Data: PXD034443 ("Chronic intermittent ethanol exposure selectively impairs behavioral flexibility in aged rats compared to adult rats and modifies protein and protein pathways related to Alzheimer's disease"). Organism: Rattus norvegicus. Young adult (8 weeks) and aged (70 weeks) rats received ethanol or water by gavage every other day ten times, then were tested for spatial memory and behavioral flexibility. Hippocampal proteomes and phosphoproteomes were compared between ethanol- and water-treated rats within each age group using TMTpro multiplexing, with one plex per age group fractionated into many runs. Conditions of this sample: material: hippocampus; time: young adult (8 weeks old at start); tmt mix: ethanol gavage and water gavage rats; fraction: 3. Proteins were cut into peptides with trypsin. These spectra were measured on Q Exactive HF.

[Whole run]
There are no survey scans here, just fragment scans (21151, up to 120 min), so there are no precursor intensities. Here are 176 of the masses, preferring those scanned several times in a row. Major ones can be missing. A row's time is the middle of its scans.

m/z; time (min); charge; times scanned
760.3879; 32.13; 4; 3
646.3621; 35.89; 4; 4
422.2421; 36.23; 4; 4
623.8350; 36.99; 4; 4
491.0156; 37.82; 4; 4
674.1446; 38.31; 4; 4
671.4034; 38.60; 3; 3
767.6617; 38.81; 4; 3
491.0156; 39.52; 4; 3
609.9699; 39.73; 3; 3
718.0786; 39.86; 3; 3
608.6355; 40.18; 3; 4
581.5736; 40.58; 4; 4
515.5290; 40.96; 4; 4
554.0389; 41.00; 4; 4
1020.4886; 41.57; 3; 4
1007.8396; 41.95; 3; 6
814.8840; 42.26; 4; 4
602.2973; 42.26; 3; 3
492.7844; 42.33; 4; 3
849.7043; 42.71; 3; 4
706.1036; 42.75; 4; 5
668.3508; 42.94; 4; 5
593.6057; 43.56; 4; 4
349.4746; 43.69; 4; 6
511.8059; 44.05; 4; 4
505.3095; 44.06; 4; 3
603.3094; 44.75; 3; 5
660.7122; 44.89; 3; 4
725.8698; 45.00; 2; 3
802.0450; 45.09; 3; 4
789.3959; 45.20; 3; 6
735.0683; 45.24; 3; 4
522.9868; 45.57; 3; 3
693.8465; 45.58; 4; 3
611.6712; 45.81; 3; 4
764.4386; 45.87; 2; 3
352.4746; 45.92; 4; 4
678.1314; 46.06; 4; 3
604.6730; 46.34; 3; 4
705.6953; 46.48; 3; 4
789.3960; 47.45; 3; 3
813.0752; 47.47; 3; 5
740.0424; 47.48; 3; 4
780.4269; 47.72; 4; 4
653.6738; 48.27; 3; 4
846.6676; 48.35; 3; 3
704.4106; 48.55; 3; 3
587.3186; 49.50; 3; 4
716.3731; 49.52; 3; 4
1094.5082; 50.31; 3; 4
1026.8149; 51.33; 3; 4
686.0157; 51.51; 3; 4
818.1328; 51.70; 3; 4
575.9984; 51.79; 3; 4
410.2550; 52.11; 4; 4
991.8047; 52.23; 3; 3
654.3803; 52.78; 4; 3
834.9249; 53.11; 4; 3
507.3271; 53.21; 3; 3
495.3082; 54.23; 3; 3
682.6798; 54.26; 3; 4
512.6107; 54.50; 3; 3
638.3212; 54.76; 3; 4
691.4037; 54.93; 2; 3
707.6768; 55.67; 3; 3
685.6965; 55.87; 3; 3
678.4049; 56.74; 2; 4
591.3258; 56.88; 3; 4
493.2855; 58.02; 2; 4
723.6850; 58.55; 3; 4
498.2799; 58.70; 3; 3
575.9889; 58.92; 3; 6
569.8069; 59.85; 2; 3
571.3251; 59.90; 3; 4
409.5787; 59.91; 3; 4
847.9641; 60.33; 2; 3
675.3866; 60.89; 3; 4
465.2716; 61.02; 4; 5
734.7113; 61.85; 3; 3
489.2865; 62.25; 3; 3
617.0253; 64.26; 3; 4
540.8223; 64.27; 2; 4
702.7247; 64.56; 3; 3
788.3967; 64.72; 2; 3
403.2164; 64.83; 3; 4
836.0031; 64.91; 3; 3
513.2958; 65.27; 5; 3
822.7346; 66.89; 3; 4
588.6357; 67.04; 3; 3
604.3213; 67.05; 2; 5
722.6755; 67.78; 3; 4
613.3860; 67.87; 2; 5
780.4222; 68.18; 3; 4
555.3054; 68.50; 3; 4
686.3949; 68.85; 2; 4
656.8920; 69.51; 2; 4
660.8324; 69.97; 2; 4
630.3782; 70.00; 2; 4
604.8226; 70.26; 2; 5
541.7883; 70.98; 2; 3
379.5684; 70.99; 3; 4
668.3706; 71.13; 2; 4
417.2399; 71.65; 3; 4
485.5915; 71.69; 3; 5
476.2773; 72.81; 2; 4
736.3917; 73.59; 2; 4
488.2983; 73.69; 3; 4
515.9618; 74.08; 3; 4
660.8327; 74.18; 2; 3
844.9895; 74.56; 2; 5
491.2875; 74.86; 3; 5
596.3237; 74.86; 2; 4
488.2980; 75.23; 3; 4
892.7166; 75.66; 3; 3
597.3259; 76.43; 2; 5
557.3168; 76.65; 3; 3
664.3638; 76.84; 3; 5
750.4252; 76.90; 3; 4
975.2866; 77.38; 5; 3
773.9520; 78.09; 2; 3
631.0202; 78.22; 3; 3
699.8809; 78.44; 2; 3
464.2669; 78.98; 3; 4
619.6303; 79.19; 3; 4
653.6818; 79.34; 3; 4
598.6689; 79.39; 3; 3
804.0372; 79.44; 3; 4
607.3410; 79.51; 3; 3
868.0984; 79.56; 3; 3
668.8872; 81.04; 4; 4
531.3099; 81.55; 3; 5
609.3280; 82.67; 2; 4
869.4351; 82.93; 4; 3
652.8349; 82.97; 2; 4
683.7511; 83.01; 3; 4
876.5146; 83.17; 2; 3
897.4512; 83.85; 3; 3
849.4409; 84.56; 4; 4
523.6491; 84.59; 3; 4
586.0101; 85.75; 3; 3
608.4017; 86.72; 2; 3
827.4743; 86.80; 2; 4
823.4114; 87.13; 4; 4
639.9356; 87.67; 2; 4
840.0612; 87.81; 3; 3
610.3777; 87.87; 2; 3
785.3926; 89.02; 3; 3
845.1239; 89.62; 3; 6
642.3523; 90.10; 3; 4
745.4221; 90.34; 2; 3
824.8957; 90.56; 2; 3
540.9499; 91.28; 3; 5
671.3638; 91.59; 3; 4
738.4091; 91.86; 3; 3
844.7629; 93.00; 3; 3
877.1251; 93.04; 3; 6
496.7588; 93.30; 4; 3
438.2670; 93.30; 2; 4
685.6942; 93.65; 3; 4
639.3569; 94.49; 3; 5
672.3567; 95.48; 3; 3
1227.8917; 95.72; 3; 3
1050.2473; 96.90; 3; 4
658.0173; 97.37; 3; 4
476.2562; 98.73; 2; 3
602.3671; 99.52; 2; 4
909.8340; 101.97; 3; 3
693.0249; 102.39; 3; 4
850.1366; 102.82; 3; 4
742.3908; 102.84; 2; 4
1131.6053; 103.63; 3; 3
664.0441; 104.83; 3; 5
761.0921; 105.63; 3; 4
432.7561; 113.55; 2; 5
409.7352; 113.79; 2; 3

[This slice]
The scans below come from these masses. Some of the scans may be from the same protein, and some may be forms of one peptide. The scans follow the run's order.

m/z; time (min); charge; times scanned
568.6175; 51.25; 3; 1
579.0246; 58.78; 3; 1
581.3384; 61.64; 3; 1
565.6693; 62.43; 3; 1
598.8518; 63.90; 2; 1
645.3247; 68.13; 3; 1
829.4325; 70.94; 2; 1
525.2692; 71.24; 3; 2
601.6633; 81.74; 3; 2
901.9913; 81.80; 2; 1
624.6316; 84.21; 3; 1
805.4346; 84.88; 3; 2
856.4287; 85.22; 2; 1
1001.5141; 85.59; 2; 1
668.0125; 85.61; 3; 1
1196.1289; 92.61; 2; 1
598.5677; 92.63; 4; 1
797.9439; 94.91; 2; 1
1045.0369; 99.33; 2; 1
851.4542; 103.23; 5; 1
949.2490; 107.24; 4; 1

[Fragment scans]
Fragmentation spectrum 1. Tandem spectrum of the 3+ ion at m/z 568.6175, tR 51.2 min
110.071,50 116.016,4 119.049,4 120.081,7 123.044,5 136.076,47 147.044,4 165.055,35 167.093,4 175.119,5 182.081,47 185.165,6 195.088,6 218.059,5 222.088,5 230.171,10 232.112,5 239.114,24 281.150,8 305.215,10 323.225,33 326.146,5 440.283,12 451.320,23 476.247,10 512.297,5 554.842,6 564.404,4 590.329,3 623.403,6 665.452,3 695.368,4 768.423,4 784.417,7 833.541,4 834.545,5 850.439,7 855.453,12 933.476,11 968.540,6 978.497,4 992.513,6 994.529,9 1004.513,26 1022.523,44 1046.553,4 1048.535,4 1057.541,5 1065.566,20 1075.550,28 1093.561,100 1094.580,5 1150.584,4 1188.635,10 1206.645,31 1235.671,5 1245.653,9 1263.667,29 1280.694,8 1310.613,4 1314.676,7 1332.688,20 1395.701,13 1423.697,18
Fragment assignments: 182.081 y1+, 281.150 y2+, 850.439 b5+, 476.247 b6++, 1022.523 b7+, 1093.561 b8+, 1206.645 b9+, 1263.667 b10+, 1423.697 b11+, 933.476 b6-H2O+, 1004.513 b7-H2O+, 1075.550 b8-H2O+, 1188.635 b9-H2O+, 1245.653 b10-H2O+, 994.529 a7+, 1065.566 a8+, 1235.671 a10+, 1395.701 a11+, 218.059 internal GC(cam), 110.071 immonium H, 136.076 immonium Y, 305.215 whole tag
Candidate: (tmtpro)-THSYGTAAIGC(cam)VY
Est. probability: 0.99
From: NADH dehydrogenase [ubiquinone] 1 alpha subcomplex subunit 11 (Ndufa11, Q80W89)

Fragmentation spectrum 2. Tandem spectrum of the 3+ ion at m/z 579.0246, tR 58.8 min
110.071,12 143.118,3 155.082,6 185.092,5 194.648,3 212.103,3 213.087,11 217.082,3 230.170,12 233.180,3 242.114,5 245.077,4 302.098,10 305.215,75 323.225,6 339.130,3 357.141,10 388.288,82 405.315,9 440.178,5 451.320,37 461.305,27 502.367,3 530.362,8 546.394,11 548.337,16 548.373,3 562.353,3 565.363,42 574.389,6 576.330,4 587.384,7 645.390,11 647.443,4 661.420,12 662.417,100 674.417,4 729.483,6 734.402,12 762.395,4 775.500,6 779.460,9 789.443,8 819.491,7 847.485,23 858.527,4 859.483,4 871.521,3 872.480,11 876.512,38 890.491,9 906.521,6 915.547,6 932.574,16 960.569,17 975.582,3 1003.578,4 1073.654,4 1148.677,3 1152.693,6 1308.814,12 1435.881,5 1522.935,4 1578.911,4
Fragment assignments: 451.320 y1+, 565.363 y2+, 662.417 y3+, 775.500 y4+, 546.394 b2+, 661.420 b3+, 847.485 b5+, 960.569 b6+, 1073.654 b7+, 548.337 y2-NH3+, 645.390 y3-NH3+, 1152.693 b8-H2O+, 819.491 a5+, 932.574 a6+, 302.098 internal DEG, 734.402 internal K(tmtpro)DEG, 305.215 whole tag
Candidate: LK(tmtpro)DEGLLPNK(tmtpro)
Est. probability: 0.99
From: Leucine carboxyl methyltransferase 1 (Lcmt1, Q6P4Z6)

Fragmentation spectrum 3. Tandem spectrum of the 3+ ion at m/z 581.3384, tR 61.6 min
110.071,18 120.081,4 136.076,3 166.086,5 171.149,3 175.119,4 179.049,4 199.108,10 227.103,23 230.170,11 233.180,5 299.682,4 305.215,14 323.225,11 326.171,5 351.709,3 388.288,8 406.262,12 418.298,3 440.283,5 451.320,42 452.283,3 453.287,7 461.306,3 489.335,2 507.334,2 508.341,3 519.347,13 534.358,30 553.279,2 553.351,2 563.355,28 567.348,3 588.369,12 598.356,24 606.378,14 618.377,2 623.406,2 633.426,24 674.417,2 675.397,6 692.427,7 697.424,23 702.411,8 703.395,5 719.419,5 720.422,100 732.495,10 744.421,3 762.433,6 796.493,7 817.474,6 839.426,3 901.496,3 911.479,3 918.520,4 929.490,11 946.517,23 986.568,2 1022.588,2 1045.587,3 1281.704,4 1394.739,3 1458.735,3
Fragment assignments: 451.320 y1+, 598.356 y2+, 299.682 y2++, 697.424 y3+, 796.493 y4+, 1022.588 y6+, 406.262 b1+, 519.347 b2+, 606.378 b3+, 720.422 b4+, 817.474 b5+, 946.517 b6+, 1045.587 b7+, 534.358 y2-CH4SO+, 633.426 y3-CH4SO+, 732.495 y4-CH4SO+, 588.369 b3-H2O+, 702.411 b4-H2O+, 703.395 b4-NH3+, 929.490 b6-NH3+, 692.427 a4+, 918.520 a6+, 199.108 internal PE-CO, 227.103 internal PE, 326.171 internal PEV, 305.215 whole tag
Candidate: (tmtpro)-TISNPEVVM(ox)K(tmtpro)
Est. probability: 0.99
From: Afadin (Afdn, O35889)

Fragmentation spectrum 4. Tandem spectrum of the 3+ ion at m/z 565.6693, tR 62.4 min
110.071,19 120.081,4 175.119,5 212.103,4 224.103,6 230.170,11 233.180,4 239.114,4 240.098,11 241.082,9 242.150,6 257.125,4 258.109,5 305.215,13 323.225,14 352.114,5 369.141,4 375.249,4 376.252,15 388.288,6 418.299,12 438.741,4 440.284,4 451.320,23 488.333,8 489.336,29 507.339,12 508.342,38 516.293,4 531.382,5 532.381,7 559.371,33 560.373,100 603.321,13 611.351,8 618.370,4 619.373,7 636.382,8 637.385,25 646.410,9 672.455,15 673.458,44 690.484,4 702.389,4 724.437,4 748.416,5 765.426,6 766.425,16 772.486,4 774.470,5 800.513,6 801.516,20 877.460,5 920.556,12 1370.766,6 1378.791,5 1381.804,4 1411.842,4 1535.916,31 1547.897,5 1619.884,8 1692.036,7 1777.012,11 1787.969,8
Fragment assignments: 451.320 y1+, 508.342 y2+, 637.385 y3+, 766.425 y4+, 376.252 b1+, 489.336 b2+, 560.373 b3+, 673.458 b4+, 801.516 b5+, 619.373 y3-H2O+, 748.416 y4-H2O+, 877.460 y5-NH3+, 438.741 y5-H2O++, 532.381 a3+, 240.098 internal QE-H2O, 242.150 internal LQ, 257.125 internal QQ, 258.109 internal QE, 305.215 whole tag
Candidate: (tmtpro)-ALALQQEEGK(tmtpro)
Est. probability: 0.99
From: Mitochondrial chaperone BCS1 (Bcs1l, A6JVV4)

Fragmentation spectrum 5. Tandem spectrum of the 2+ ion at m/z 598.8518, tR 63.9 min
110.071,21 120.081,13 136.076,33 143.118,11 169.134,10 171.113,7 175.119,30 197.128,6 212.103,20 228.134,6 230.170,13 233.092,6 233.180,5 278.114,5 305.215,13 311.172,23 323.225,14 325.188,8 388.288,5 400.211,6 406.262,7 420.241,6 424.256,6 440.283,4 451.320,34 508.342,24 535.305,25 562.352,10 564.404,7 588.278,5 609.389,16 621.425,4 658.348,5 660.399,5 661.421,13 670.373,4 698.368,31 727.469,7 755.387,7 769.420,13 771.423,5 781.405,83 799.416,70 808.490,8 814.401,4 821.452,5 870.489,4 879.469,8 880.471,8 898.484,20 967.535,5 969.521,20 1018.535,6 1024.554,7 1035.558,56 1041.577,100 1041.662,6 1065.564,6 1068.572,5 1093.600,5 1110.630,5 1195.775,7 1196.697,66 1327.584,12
Fragment assignments: 175.119 y1+, 821.452 y7+, 562.352 b3+, 661.421 b4+, 808.490 b5+, 1196.697 precursor+, 120.081 immonium F, 305.215 whole tag
Candidate: (tmtpro)-ASVVFVDR
Est. probability: 0.90
From: Sec1 family domain containing 2 (Scfd2, Q5U2R9)

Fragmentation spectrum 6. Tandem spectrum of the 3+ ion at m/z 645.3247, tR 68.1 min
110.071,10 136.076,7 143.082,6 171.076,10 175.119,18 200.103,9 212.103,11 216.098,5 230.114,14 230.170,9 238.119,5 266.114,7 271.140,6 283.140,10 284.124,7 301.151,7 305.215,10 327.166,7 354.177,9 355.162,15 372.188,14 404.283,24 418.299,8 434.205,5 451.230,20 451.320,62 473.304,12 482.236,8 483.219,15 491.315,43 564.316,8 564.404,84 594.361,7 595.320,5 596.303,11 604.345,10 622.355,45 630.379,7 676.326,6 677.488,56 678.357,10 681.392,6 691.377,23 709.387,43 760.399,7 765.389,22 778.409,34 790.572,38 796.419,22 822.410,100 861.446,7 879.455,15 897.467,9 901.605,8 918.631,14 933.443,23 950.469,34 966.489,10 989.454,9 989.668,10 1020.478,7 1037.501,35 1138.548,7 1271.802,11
Fragment assignments: 175.119 y1+, 451.230 y3+, 564.316 y4+, 678.357 y5+, 765.389 y6+, 822.410 y7+, 950.469 y8+, 1037.501 y9+, 1138.548 y10+, 404.283 b1+, 491.315 b2+, 622.355 b3+, 709.387 b4+, 796.419 b5+, 897.467 b6+, 434.205 y3-NH3+, 933.443 y8-NH3+, 1020.478 y9-NH3+, 473.304 b2-H2O+, 604.345 b3-H2O+, 691.377 b4-H2O+, 778.409 b5-H2O+, 879.455 b6-H2O+, 966.489 b7-H2O+, 594.361 a3+, 681.392 a4+, 216.098 internal SQ, 372.188 internal GSNI, 305.215 whole tag
Candidate: (tmtpro)-VSMSSTSQGSNIFER
Est. probability: 0.99
From: Syndecan-4 (Sdc4, P34901)

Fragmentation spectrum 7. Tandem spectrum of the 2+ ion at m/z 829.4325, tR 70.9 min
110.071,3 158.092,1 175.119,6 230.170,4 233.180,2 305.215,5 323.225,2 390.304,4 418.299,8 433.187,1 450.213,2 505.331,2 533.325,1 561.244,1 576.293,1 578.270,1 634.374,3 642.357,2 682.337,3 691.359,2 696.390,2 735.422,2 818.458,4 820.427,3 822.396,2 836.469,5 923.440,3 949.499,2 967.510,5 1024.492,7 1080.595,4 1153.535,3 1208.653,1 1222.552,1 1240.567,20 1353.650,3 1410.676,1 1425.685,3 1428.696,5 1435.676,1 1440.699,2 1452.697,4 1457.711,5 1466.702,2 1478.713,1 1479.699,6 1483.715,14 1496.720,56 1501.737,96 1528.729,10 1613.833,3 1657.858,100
Fragment assignments: 175.119 y1+, 450.213 y4+, 578.270 y5+, 691.359 y6+, 822.396 y7+, 923.440 y8+, 1024.492 y9+, 1153.535 y10+, 1240.567 y11+, 418.299 b1+, 505.331 b2+, 634.374 b3+, 735.422 b4+, 836.469 b5+, 967.510 b6+, 1080.595 b7+, 1208.653 b8+, 158.092 y1-NH3+, 433.187 y4-NH3+, 561.244 y5-NH3+, 1222.552 y11-H2O+, 818.458 b5-H2O+, 949.499 b6-H2O+, 390.304 a1+, 820.427 precursor-H2O++, 1657.858 precursor+, 305.215 whole tag
Candidate: (tmtpro)-ISETTMLQSGMR
Est. probability: 0.99
From: Afadin (Afdn, O35889)

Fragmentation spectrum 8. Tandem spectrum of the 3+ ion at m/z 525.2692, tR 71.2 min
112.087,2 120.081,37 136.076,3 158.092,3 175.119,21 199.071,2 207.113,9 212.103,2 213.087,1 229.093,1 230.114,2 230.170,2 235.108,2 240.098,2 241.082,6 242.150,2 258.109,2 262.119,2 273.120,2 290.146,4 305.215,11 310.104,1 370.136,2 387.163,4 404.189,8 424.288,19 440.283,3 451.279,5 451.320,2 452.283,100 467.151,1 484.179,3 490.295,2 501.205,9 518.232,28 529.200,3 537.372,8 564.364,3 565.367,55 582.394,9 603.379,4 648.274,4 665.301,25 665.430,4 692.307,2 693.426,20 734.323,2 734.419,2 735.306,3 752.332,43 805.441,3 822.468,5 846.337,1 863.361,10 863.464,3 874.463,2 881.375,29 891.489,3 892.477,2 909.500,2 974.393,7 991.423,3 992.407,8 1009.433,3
Fragment assignments: 175.119 y1+, 290.146 y2+, 404.189 y3+, 518.232 y4+, 665.301 y5+, 752.332 y6+, 881.375 y7+, 1009.433 y8+, 452.283 b1+, 565.367 b2+, 693.426 b3+, 822.468 b4+, 909.500 b5+, 158.092 y1-NH3+, 273.120 y2-NH3+, 387.163 y3-NH3+, 501.205 y4-NH3+, 648.274 y5-NH3+, 734.323 y6-H2O+, 735.306 y6-NH3+, 863.361 y7-H2O+, 991.423 y8-H2O+, 992.407 y8-NH3+, 805.441 b4-NH3+, 891.489 b5-H2O+, 892.477 b5-NH3+, 424.288 a1+, 537.372 a2+, 665.430 a3+, 207.113 internal SF-CO, 229.093 internal NN, 230.114 internal QE-CO, 235.108 internal SF, 240.098 internal QE-H2O, 242.150 internal LQ, 258.109 internal QE, 262.119 internal FN, 112.087 immonium R-NH3, 120.081 immonium F, 305.215 whole tag
Candidate: (tmtpro)-FLQESFNNDR
Est. probability: 0.99
From: Cullin-3 (Cul3, B5DF89)

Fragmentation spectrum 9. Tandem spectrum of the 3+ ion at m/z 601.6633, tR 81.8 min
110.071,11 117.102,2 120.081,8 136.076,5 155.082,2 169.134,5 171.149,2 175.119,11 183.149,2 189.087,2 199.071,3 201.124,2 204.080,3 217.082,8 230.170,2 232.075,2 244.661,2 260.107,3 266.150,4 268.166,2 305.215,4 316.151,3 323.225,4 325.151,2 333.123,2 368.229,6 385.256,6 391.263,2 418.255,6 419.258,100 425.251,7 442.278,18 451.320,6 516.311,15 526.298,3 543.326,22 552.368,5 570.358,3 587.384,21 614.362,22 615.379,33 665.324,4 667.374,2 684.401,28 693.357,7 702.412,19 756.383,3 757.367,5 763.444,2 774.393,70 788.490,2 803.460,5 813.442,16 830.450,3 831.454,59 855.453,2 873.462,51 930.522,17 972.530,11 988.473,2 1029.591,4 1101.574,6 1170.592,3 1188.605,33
Fragment assignments: 175.119 y1+, 385.256 y3+, 442.278 y4+, 543.326 y5+, 614.362 y6+, 774.393 y7+, 873.462 y8+, 972.530 y9+, 1101.574 y10+, 1188.605 y11+, 419.258 b1+, 516.311 b2+, 615.379 b3+, 702.412 b4+, 831.454 b5+, 930.522 b6+, 1029.591 b7+, 368.229 y3-NH3+, 425.251 y4-NH3+, 526.298 y5-NH3+, 756.383 y7-H2O+, 757.367 y7-NH3+, 855.453 y8-H2O+, 1170.592 y11-H2O+, 684.401 b4-H2O+, 813.442 b5-H2O+, 391.263 a1+, 587.384 a3+, 803.460 a5+, 155.082 internal GP, 189.087 internal SE-CO, 199.071 internal SE-H2O, 204.080 internal C(cam)A-CO, 217.082 internal SE, 232.075 internal C(cam)A, 260.107 internal VC(cam), 268.166 internal GPL, 316.151 internal VSE, 333.123 internal C(cam)AT, 305.215 whole tag
Candidate: (tmtpro)-NPVSEVVC(cam)ATGPLR
Est. probability: 0.99
From: Sodium-dependent phosphate transporter 1 (Slc20a1, Q9JJP0)

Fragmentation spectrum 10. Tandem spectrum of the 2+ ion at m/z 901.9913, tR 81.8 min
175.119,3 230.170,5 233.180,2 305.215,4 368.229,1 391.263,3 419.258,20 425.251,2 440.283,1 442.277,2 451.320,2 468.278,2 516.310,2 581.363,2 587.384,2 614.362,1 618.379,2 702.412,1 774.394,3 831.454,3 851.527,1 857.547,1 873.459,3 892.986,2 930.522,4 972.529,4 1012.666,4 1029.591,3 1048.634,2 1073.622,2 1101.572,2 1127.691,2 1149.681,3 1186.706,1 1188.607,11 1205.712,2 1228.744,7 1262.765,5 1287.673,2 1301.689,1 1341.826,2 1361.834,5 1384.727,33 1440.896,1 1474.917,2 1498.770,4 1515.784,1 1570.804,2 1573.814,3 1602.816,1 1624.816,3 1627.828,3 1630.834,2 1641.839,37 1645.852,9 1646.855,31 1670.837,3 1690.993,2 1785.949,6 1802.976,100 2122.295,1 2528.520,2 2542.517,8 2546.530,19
The same neutral mass as scan 9, at another charge and at about the same time. Shared peaks include scan 9's y1+, y4+, y6+, y7+, y8+, y9+, y10+ and y11+.
Fragment assignments: 175.119 y1+, 442.277 y4+, 614.362 y6+, 774.394 y7+, 873.459 y8+, 972.529 y9+, 1101.572 y10+, 1188.607 y11+, 1287.673 y12+, 1384.727 y13+, 419.258 b1+, 516.310 b2+, 702.412 b4+, 831.454 b5+, 930.522 b6+, 1029.591 b7+, 1515.784 b12+, 368.229 y3-NH3+, 425.251 y4-NH3+, 391.263 a1+, 587.384 a3+, 892.986 precursor-H2O++, 1802.976 precursor+, 305.215 whole tag
Candidate: (tmtpro)-NPVSEVVC(cam)ATGPLR
Est. probability: 0.99
From: Sodium-dependent phosphate transporter 1 (Slc20a1, Q9JJP0)

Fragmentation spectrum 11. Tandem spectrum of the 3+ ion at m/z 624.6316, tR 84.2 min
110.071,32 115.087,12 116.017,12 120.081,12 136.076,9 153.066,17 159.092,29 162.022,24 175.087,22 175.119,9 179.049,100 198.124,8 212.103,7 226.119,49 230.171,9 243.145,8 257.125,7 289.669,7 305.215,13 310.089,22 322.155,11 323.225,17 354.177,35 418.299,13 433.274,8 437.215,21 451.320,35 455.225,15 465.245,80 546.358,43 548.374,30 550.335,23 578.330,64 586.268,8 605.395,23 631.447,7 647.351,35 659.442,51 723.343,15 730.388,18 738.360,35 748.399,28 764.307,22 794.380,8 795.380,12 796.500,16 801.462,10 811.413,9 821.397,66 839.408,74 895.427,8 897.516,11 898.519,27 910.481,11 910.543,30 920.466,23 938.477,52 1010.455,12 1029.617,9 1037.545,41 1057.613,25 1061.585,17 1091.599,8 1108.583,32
Fragment assignments: 179.049 y1+, 310.089 y2+, 764.307 y6+, 465.245 b1+, 578.330 b2+, 738.360 b3+, 839.408 b4+, 938.477 b5+, 1037.545 b6+, 1108.583 b7+, 821.397 b4-H2O+, 920.466 b5-H2O+, 550.335 a2+, 811.413 a4+, 910.481 a5+, 198.124 internal PQ-CO, 226.119 internal PQ, 257.125 internal QQ, 354.177 internal PQQ, 455.225 internal PQQT, 586.268 internal PQQTM, 305.215 whole tag
Candidate: (tmtpro)-C(cam)IC(cam)TVVAPQQTMC(cam)
Est. probability: 0.99
From: Noelin (Olfm1, Q62609)

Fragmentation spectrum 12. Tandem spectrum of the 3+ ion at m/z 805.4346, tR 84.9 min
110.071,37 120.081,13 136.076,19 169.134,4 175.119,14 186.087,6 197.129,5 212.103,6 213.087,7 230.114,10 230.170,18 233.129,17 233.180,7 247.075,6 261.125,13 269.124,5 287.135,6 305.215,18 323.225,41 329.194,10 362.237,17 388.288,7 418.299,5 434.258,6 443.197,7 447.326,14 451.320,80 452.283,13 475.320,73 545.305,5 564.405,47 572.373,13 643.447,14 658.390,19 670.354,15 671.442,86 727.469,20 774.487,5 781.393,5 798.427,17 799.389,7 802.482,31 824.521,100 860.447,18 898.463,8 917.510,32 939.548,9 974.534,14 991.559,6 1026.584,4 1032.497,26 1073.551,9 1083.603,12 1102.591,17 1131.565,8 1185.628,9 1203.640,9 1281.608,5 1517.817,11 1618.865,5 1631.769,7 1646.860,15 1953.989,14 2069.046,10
Fragment assignments: 451.320 y1+, 564.405 y2+, 727.469 y3+, 824.521 y4+, 939.548 y5+, 1026.584 y6+, 1083.603 y7+, 362.237 b1+, 475.320 b2+, 572.373 b3+, 671.442 b4+, 802.482 b5+, 917.510 b6+, 974.534 b7+, 1102.591 b8+, 1203.640 b9+, 1185.628 b9-H2O+, 447.326 a2+, 643.447 a4+, 774.487 a5+, 169.134 internal PV-CO, 186.087 internal GQ, 197.129 internal PV, 212.103 internal QT-H2O, 213.087 internal DP, 230.114 internal QT, 233.129 internal PY-CO, 247.075 internal MD, 261.125 internal PY, 269.124 internal GQT-H2O, 287.135 internal GQT, 443.197 internal PVMD, 136.076 immonium Y, 305.215 whole tag
Candidate: (tmtpro)-GLPVMDGQTQGSDPYIK(tmtpro)
Est. probability: 0.99
From: Synaptotagmin-11 (Syt11, O08835)

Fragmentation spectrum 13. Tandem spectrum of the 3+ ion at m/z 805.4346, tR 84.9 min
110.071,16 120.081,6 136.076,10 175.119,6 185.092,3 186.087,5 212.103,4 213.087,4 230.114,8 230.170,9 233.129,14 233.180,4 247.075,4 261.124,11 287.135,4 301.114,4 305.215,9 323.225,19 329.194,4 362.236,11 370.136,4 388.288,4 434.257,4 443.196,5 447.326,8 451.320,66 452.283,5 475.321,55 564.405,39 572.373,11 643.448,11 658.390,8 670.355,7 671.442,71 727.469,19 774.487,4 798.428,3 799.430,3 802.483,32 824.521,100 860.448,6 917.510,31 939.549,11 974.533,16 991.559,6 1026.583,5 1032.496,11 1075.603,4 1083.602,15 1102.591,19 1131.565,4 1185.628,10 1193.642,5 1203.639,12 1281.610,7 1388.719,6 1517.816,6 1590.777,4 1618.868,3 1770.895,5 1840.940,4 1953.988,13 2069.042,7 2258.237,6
The same precursor as scan 12 and at about the same time. Shared peaks include that scan's b9+, y1+, y2+, y3+, y4+, y5+, y6+ and y7+.
Fragment assignments: 451.320 y1+, 564.405 y2+, 727.469 y3+, 824.521 y4+, 939.549 y5+, 1026.583 y6+, 1083.602 y7+, 362.236 b1+, 475.321 b2+, 572.373 b3+, 671.442 b4+, 802.483 b5+, 917.510 b6+, 974.533 b7+, 1102.591 b8+, 1203.639 b9+, 1388.719 b11+, 1590.777 b13+, 1193.642 y8-H2O+, 1185.628 b9-H2O+, 447.326 a2+, 643.448 a4+, 774.487 a5+, 799.430 precursor-H2O+++, 185.092 internal DP-CO, 186.087 internal GQ, 212.103 internal QT-H2O, 213.087 internal DP, 230.114 internal QT, 233.129 internal PY-CO, 247.075 internal MD, 261.124 internal PY, 287.135 internal GQT, 301.114 internal DGQ, 443.196 internal PVMD, 136.076 immonium Y, 305.215 whole tag
Candidate: (tmtpro)-GLPVMDGQTQGSDPYIK(tmtpro)
Est. probability: 0.99
From: Synaptotagmin-11 (Syt11, O08835)

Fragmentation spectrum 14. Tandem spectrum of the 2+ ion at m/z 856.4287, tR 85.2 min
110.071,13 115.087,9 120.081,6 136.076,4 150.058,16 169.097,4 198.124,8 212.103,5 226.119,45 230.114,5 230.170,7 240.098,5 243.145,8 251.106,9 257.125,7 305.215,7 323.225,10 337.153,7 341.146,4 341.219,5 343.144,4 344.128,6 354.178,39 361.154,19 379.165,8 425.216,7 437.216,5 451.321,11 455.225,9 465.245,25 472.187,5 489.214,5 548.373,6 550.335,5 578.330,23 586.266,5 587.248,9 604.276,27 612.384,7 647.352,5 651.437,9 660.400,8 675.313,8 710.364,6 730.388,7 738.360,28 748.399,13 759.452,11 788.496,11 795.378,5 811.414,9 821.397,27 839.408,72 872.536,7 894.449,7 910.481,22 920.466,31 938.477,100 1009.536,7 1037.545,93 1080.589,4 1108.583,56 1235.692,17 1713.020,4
Compared with scan 11, the neutral mass is about 160.03 Da lighter. Shared peaks include that scan's b1+, b2+, b3+, b4+, b5+, b6+ and b7+. Shifted by that mass: scan 11's y2+ to 150.058 (y1+ here), y6+ to 604.276 (y5+ here).
Fragment assignments: 150.058 y1+, 251.106 y2+, 379.165 y3+, 604.276 y5+, 675.313 y6+, 465.245 b1+, 578.330 b2+, 738.360 b3+, 839.408 b4+, 938.477 b5+, 1037.545 b6+, 1108.583 b7+, 361.154 y3-H2O+, 489.214 y4-H2O+, 586.266 y5-H2O+, 587.248 y5-NH3+, 821.397 b4-H2O+, 920.466 b5-H2O+, 550.335 a2+, 710.364 a3+, 811.414 a4+, 910.481 a5+, 1080.589 a7+, 169.097 internal AP, 198.124 internal PQ-CO, 212.103 internal QT-H2O, 226.119 internal PQ, 230.114 internal QT, 257.125 internal QQ, 354.178 internal PQQ, 425.216 internal APQQ, 455.225 internal PQQT, 305.215 whole tag
Candidate: (tmtpro)-C(cam)IC(cam)TVVAPQQTM
Est. probability: 0.99
From: Noelin (Olfm1, Q62609)

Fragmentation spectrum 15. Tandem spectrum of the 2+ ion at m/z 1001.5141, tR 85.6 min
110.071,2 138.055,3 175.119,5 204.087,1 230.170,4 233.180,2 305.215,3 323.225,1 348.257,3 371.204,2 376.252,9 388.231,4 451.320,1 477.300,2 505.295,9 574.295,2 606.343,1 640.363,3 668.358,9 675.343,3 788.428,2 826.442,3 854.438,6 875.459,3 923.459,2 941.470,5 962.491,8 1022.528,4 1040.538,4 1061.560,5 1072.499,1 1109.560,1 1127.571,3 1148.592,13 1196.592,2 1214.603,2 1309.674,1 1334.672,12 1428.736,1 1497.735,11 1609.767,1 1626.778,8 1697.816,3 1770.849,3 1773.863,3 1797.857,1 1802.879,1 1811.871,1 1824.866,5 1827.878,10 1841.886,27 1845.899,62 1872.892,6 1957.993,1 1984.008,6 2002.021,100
Fragment assignments: 175.119 y1+, 388.231 y3+, 574.295 y5+, 675.343 y6+, 788.428 y7+, 875.459 y8+, 962.491 y9+, 1061.560 y10+, 1148.592 y11+, 1334.672 y12+, 1497.735 y13+, 1626.778 y14+, 376.252 b1+, 505.295 b2+, 668.358 b3+, 854.438 b4+, 941.470 b5+, 1040.538 b6+, 1127.571 b7+, 1214.603 b8+, 1428.736 b10+, 371.204 y3-NH3+, 923.459 b5-H2O+, 1022.528 b6-H2O+, 1109.560 b7-H2O+, 1196.592 b8-H2O+, 1309.674 b9-H2O+, 348.257 a1+, 477.300 a2+, 640.363 a3+, 826.442 a4+, 2002.021 precursor+, 305.215 whole tag
Candidate: (tmtpro)-AEYWSVSSLTGENVR
Est. probability: 0.99
From: Ras-related protein Rab-34 (Rab34, Q5U1Y1)

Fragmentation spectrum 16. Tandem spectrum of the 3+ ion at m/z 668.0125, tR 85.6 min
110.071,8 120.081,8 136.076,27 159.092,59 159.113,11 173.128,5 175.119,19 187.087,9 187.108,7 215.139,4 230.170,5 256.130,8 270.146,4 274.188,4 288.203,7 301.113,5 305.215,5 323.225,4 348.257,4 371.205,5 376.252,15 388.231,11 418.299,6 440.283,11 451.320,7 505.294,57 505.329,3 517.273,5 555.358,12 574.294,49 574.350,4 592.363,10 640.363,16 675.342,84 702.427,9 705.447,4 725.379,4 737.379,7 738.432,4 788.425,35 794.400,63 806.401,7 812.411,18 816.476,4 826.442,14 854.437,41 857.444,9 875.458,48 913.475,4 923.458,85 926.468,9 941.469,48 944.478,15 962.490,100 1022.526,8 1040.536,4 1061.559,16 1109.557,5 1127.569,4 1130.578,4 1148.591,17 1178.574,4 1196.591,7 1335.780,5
The same neutral mass as scan 15, at another charge and at about the same time. The peaks in common include scan 15's y3+, y5+, y6+, y7+, y8+, y9+, y10+ and y11+.
Fragment assignments: 175.119 y1+, 274.188 y2+, 388.231 y3+, 517.273 y4+, 574.294 y5+, 675.342 y6+, 788.425 y7+, 875.458 y8+, 962.490 y9+, 1061.559 y10+, 1148.591 y11+, 376.252 b1+, 505.294 b2+, 854.437 b4+, 941.469 b5+, 1040.536 b6+, 1127.569 b7+, 371.205 y3-NH3+, 857.444 y8-H2O+, 944.478 y9-H2O+, 1130.578 y11-H2O+, 923.458 b5-H2O+, 1022.526 b6-H2O+, 1109.557 b7-H2O+, 1196.591 b8-H2O+, 348.257 a1+, 640.363 a3+, 826.442 a4+, 913.475 a5+, 159.113 internal SV-CO, 187.108 internal SV, 215.139 internal LT, 301.113 internal GEN, 136.076 immonium Y, 159.092 immonium W, 305.215 whole tag
Candidate: (tmtpro)-AEYWSVSSLTGENVR
Est. probability: 0.99
From: Ras-related protein Rab-34 (Rab34, Q5U1Y1)

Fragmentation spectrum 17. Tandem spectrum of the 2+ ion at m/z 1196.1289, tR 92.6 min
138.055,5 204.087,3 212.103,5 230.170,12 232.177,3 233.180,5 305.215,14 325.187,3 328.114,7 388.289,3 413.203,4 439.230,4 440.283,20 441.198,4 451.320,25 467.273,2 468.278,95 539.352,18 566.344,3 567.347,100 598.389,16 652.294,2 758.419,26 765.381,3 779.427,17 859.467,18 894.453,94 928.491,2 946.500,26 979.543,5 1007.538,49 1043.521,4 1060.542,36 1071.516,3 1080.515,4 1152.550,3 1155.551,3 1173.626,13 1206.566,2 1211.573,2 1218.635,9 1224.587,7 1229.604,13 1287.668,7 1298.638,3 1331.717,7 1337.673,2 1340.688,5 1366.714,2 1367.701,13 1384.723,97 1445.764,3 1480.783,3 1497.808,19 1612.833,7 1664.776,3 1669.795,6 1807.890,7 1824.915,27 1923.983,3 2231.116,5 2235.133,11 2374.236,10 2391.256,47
Fragment assignments: 451.320 y1+, 598.389 y2+, 758.419 y3+, 859.467 y4+, 946.500 y5+, 1060.542 y6+, 1173.626 y7+, 1287.668 y8+, 1384.723 y9+, 1497.808 y10+, 1612.833 y11+, 1824.915 y13+, 1923.983 y14+, 468.278 b1+, 567.347 b2+, 779.427 b4+, 894.453 b5+, 1007.538 b6+, 1218.635 b8+, 1331.717 b9+, 1445.764 b10+, 928.491 y5-H2O+, 1043.521 y6-NH3+, 1366.714 y9-H2O+, 1367.701 y9-NH3+, 1480.783 y10-NH3+, 1807.890 y13-NH3+, 440.283 a1+, 539.352 a2+, 979.543 a6+, 2391.256 precursor+, 212.103 internal PN, 325.187 internal IPN, 328.114 internal PDD, 439.230 internal PNIN, 441.198 internal PDDI, 652.294 internal PDDIPN, 305.215 whole tag
Candidate: (tmtpro)-YVPDDIPNINSTC(cam)FK(tmtpro)
Est. probability: 0.99
From: Afadin (Afdn, O35889)

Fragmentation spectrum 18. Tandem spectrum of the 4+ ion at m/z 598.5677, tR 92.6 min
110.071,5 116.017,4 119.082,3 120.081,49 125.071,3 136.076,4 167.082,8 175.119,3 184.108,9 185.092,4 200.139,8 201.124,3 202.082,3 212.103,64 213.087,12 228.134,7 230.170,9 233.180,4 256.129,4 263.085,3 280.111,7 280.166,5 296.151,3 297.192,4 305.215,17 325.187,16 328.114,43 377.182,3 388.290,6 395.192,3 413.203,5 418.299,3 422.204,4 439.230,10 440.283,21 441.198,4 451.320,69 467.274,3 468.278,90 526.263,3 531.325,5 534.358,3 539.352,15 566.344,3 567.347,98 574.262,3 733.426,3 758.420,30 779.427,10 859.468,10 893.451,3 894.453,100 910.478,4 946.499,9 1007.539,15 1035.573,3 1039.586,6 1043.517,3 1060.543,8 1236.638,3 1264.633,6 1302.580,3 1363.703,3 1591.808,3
Same neutral mass as scan 17, in a different charge state and at about the same time. Shared peaks include scan 17's b4+, b5+, b6+, y1+, y3+, y4+, y5+ and y6+.
Fragment assignments: 451.320 y1+, 758.420 y3+, 859.468 y4+, 946.499 y5+, 1060.543 y6+, 468.278 b1+, 567.347 b2+, 779.427 b4+, 894.453 b5+, 1007.539 b6+, 1043.517 y6-NH3+, 440.283 a1+, 539.352 a2+, 184.108 internal PN-CO, 185.092 internal PD-CO, 200.139 internal NI-CO, 202.082 internal NS, 212.103 internal PN, 213.087 internal PD, 228.134 internal NI, 325.187 internal IPN, 328.114 internal PDD, 439.230 internal PNIN, 441.198 internal PDDI, 526.263 internal PNINS, 120.081 immonium F, 136.076 immonium Y, 305.215 whole tag
Candidate: (tmtpro)-YVPDDIPNINSTC(cam)FK(tmtpro)
Est. probability: 0.99
From: Afadin (Afdn, O35889)

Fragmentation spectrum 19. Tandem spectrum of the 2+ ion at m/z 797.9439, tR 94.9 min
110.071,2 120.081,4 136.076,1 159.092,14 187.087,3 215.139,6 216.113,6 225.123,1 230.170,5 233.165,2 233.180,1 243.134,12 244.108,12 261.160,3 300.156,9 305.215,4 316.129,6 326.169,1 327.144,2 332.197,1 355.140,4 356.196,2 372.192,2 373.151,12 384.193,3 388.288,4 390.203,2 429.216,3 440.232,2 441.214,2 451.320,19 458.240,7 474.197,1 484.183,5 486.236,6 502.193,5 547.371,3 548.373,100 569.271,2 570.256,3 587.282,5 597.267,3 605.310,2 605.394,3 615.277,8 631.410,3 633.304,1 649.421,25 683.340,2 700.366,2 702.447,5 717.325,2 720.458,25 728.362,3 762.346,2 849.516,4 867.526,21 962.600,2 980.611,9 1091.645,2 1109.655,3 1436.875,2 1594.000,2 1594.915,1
Fragment assignments: 451.320 y1+, 548.373 y2+, 649.421 y3+, 720.458 y4+, 867.526 y5+, 980.611 y6+, 1109.655 y7+, 243.134 b2+, 300.156 b3+, 486.236 b4+, 615.277 b5+, 728.362 b6+, 631.410 y3-H2O+, 702.447 y4-H2O+, 849.516 y5-H2O+, 962.600 y6-H2O+, 1091.645 y7-H2O+, 225.123 b2-H2O+, 597.267 b5-H2O+, 215.139 a2+, 458.240 a4+, 587.282 a5+, 700.366 a6+, 216.113 internal GW-CO, 233.165 internal LF-CO, 244.108 internal GW, 261.160 internal LF, 316.129 internal WE, 332.197 internal LFA, 355.140 internal EGW-H2O, 372.192 internal ELF-H2O, 373.151 internal EGW, 390.203 internal ELF, 429.216 internal WEL, 502.193 internal EGWE, 120.081 immonium F, 159.092 immonium W, 305.215 whole tag
Candidate: LEGWELFATPK(tmtpro)
Est. probability: 0.99
From: NADH dehydrogenase [ubiquinone] 1 alpha subcomplex subunit 11 (Ndufa11, Q80W89)

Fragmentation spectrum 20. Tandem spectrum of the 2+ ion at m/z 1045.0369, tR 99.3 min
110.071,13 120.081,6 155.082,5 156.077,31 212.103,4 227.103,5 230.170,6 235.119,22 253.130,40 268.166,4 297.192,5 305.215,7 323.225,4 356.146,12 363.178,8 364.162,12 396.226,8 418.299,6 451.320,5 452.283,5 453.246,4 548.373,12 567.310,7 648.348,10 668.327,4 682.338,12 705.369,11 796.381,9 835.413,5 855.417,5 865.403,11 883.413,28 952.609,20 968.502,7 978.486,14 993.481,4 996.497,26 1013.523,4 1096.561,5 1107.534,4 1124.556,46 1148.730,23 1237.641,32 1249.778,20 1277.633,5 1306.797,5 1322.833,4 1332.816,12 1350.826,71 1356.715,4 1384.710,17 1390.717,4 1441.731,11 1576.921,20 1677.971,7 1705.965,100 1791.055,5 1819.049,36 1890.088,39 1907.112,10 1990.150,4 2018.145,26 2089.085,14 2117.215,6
Fragment assignments: 156.077 y1+, 253.130 y2+, 648.348 y6+, 705.369 y7+, 452.283 b1+, 567.310 b2+, 682.338 b3+, 796.381 b4+, 883.413 b5+, 996.497 b6+, 1124.556 b7+, 1237.641 b8+, 1384.710 b9+, 1441.731 b10+, 235.119 y2-H2O+, 363.178 y3-H2O+, 364.162 y3-NH3+, 835.413 y8-NH3+, 1390.717 y13-NH3+, 865.403 b5-H2O+, 978.486 b6-H2O+, 1107.534 b7-NH3+, 855.417 a5+, 968.502 a6+, 1096.561 a7+, 1356.715 a9+, 212.103 internal GPG, 268.166 internal PGI, 396.226 internal PGIQ, 110.071 immonium H, 120.081 immonium F, 305.215 whole tag
Candidate: (tmtpro)-FDDNSIQLFGPGIQPH
Est. probability: 0.99
From: Afadin (Afdn, O35889)

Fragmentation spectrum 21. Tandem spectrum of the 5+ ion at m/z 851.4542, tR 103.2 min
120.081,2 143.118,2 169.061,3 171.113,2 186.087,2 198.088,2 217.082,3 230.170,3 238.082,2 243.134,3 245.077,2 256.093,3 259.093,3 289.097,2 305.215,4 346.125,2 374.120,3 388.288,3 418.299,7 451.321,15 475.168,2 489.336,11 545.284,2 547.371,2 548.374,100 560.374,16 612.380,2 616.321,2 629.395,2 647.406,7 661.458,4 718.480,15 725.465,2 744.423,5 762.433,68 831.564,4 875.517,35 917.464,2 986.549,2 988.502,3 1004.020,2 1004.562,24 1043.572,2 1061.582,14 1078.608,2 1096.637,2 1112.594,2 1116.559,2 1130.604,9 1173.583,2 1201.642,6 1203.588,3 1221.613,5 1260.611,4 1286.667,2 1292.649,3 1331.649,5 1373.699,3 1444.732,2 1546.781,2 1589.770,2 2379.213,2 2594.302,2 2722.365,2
Fragment assignments: 451.321 y1+, 548.374 y2+, 661.458 y3+, 718.480 y4+, 831.564 y5+, 418.299 b1+, 489.336 b2+, 560.374 b3+, 647.406 b4+, 762.433 b5+, 875.517 b6+, 1004.562 b7+, 1061.582 b8+, 1221.613 b9+, 1292.649 b10+, 1004.020 b17++, 2379.213 b20+, 2594.302 b22+, 2722.365 b23+, 629.395 b4-H2O+, 744.423 b5-H2O+, 986.549 b7-H2O+, 1043.572 b8-H2O+, 1373.699 b11-H2O+, 1444.732 b12-H2O+, 143.118 internal AV-CO, 171.113 internal AV, 217.082 internal TD, 243.134 internal LE, 245.077 internal DE, 259.093 internal EE, 289.097 internal GC(cam)A, 346.125 internal TDE, 374.120 internal DEE, 475.168 internal TDEE, 120.081 immonium F, 305.215 whole tag
Candidate: (tmtpro)-LAASDLEGC(cam)AVASGPFRPFQTNQLTDEELLGLPK(tmtpro)
Est. probability: 0.99
From: Reticulon-4 receptor (Rtn4r, Q99M75)

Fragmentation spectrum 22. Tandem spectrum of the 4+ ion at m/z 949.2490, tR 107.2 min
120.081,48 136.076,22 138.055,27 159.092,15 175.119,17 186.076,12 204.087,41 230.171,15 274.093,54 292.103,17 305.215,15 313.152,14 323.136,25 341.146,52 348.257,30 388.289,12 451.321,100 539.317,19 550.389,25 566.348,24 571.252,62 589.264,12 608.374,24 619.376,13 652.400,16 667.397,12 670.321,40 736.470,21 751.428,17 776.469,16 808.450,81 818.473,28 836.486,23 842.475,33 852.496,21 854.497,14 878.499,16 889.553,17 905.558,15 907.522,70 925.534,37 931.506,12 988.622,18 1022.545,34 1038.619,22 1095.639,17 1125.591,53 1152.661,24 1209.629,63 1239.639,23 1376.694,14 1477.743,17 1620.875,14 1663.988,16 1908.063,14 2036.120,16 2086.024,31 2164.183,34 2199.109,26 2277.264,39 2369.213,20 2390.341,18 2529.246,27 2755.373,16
Fragment assignments: 175.119 y1+, 842.475 y8+, 1125.591 y11+, 1239.639 y12+, 1376.694 y13+, 1477.743 y14+, 2086.024 y20+, 2199.109 y21+, 2369.213 y23+, 2529.246 y24+, 539.317 b2+, 652.400 b3+, 854.497 b5+, 925.534 b6+, 1038.619 b7+, 1095.639 b8+, 1152.661 b9+, 836.486 b5-H2O+, 907.522 b6-H2O+, 348.257 a1+, 136.076 immonium Y, 305.215 whole tag
Candidate: (tmtpro)-AYITTALGGLC(cam)GLISSAYSITHNPADSPLEAVAR
Est. probability: 0.99
From: NADH dehydrogenase [ubiquinone] 1 alpha subcomplex subunit 11 (Ndufa11, Q80W89)

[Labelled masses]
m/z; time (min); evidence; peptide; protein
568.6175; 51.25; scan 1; (tmtpro)-THSYGTAAIGC(cam)VY; Ndufa11
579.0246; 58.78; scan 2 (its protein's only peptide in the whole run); LK(tmtpro)DEGLLPNK(tmtpro); Lcmt1 (rests on one peptide)
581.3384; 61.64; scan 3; (tmtpro)-TISNPEVVM(ox)K(tmtpro); Afdn
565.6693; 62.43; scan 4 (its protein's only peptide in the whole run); (tmtpro)-ALALQQEEGK(tmtpro); Bcs1l (rests on one peptide)
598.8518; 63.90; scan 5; (tmtpro)-ASVVFVDR; Scfd2
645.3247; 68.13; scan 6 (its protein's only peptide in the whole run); (tmtpro)-VSMSSTSQGSNIFER; Sdc4 (rests on one peptide)
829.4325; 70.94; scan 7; (tmtpro)-ISETTMLQSGMR; Afdn
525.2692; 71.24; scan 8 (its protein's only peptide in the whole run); (tmtpro)-FLQESFNNDR; Cul3 (rests on one peptide)
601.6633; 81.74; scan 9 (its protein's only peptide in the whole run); (tmtpro)-NPVSEVVC(cam)ATGPLR; Slc20a1 (rests on one peptide)
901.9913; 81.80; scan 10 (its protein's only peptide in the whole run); (tmtpro)-NPVSEVVC(cam)ATGPLR; Slc20a1 (rests on one peptide)
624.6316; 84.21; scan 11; (tmtpro)-C(cam)IC(cam)TVVAPQQTMC(cam); Olfm1
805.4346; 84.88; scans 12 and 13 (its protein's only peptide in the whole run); (tmtpro)-GLPVMDGQTQGSDPYIK(tmtpro); Syt11 (rests on one peptide)
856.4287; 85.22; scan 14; (tmtpro)-C(cam)IC(cam)TVVAPQQTM; Olfm1
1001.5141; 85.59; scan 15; (tmtpro)-AEYWSVSSLTGENVR; Rab34
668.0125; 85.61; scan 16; (tmtpro)-AEYWSVSSLTGENVR; Rab34
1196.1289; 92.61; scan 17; (tmtpro)-YVPDDIPNINSTC(cam)FK(tmtpro); Afdn
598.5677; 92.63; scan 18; (tmtpro)-YVPDDIPNINSTC(cam)FK(tmtpro); Afdn
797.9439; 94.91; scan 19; LEGWELFATPK(tmtpro); Ndufa11
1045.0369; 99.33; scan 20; (tmtpro)-FDDNSIQLFGPGIQPH; Afdn
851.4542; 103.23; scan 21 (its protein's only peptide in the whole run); (tmtpro)-LAASDLEGC(cam)AVASGPFRPFQTNQLTDEELLGLPK(tmtpro); Rtn4r (rests on one peptide)
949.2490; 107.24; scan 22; (tmtpro)-AYITTALGGLC(cam)GLISSAYSITHNPADSPLEAVAR; Ndufa11

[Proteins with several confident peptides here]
- Scans 1, 19 and 22: 3 peptides of NADH dehydrogenase [ubiquinone] 1 alpha subcomplex subunit 11 (Ndufa11, Q80W89). These scans cover residues 22-55, 105-117 and 130-140 of its 141 residues.
- Scans 3, 7, 17, 18 and 20: 4 peptides of Afadin (Afdn, O35889). These scans cover residues 214-223, 433-448, 477-488 and 865-879 of its 1829 residues.
- Scans 11 and 14: 2 peptides of Noelin (Olfm1, Q62609). These scans cover residues 73-85 of its 485 residues.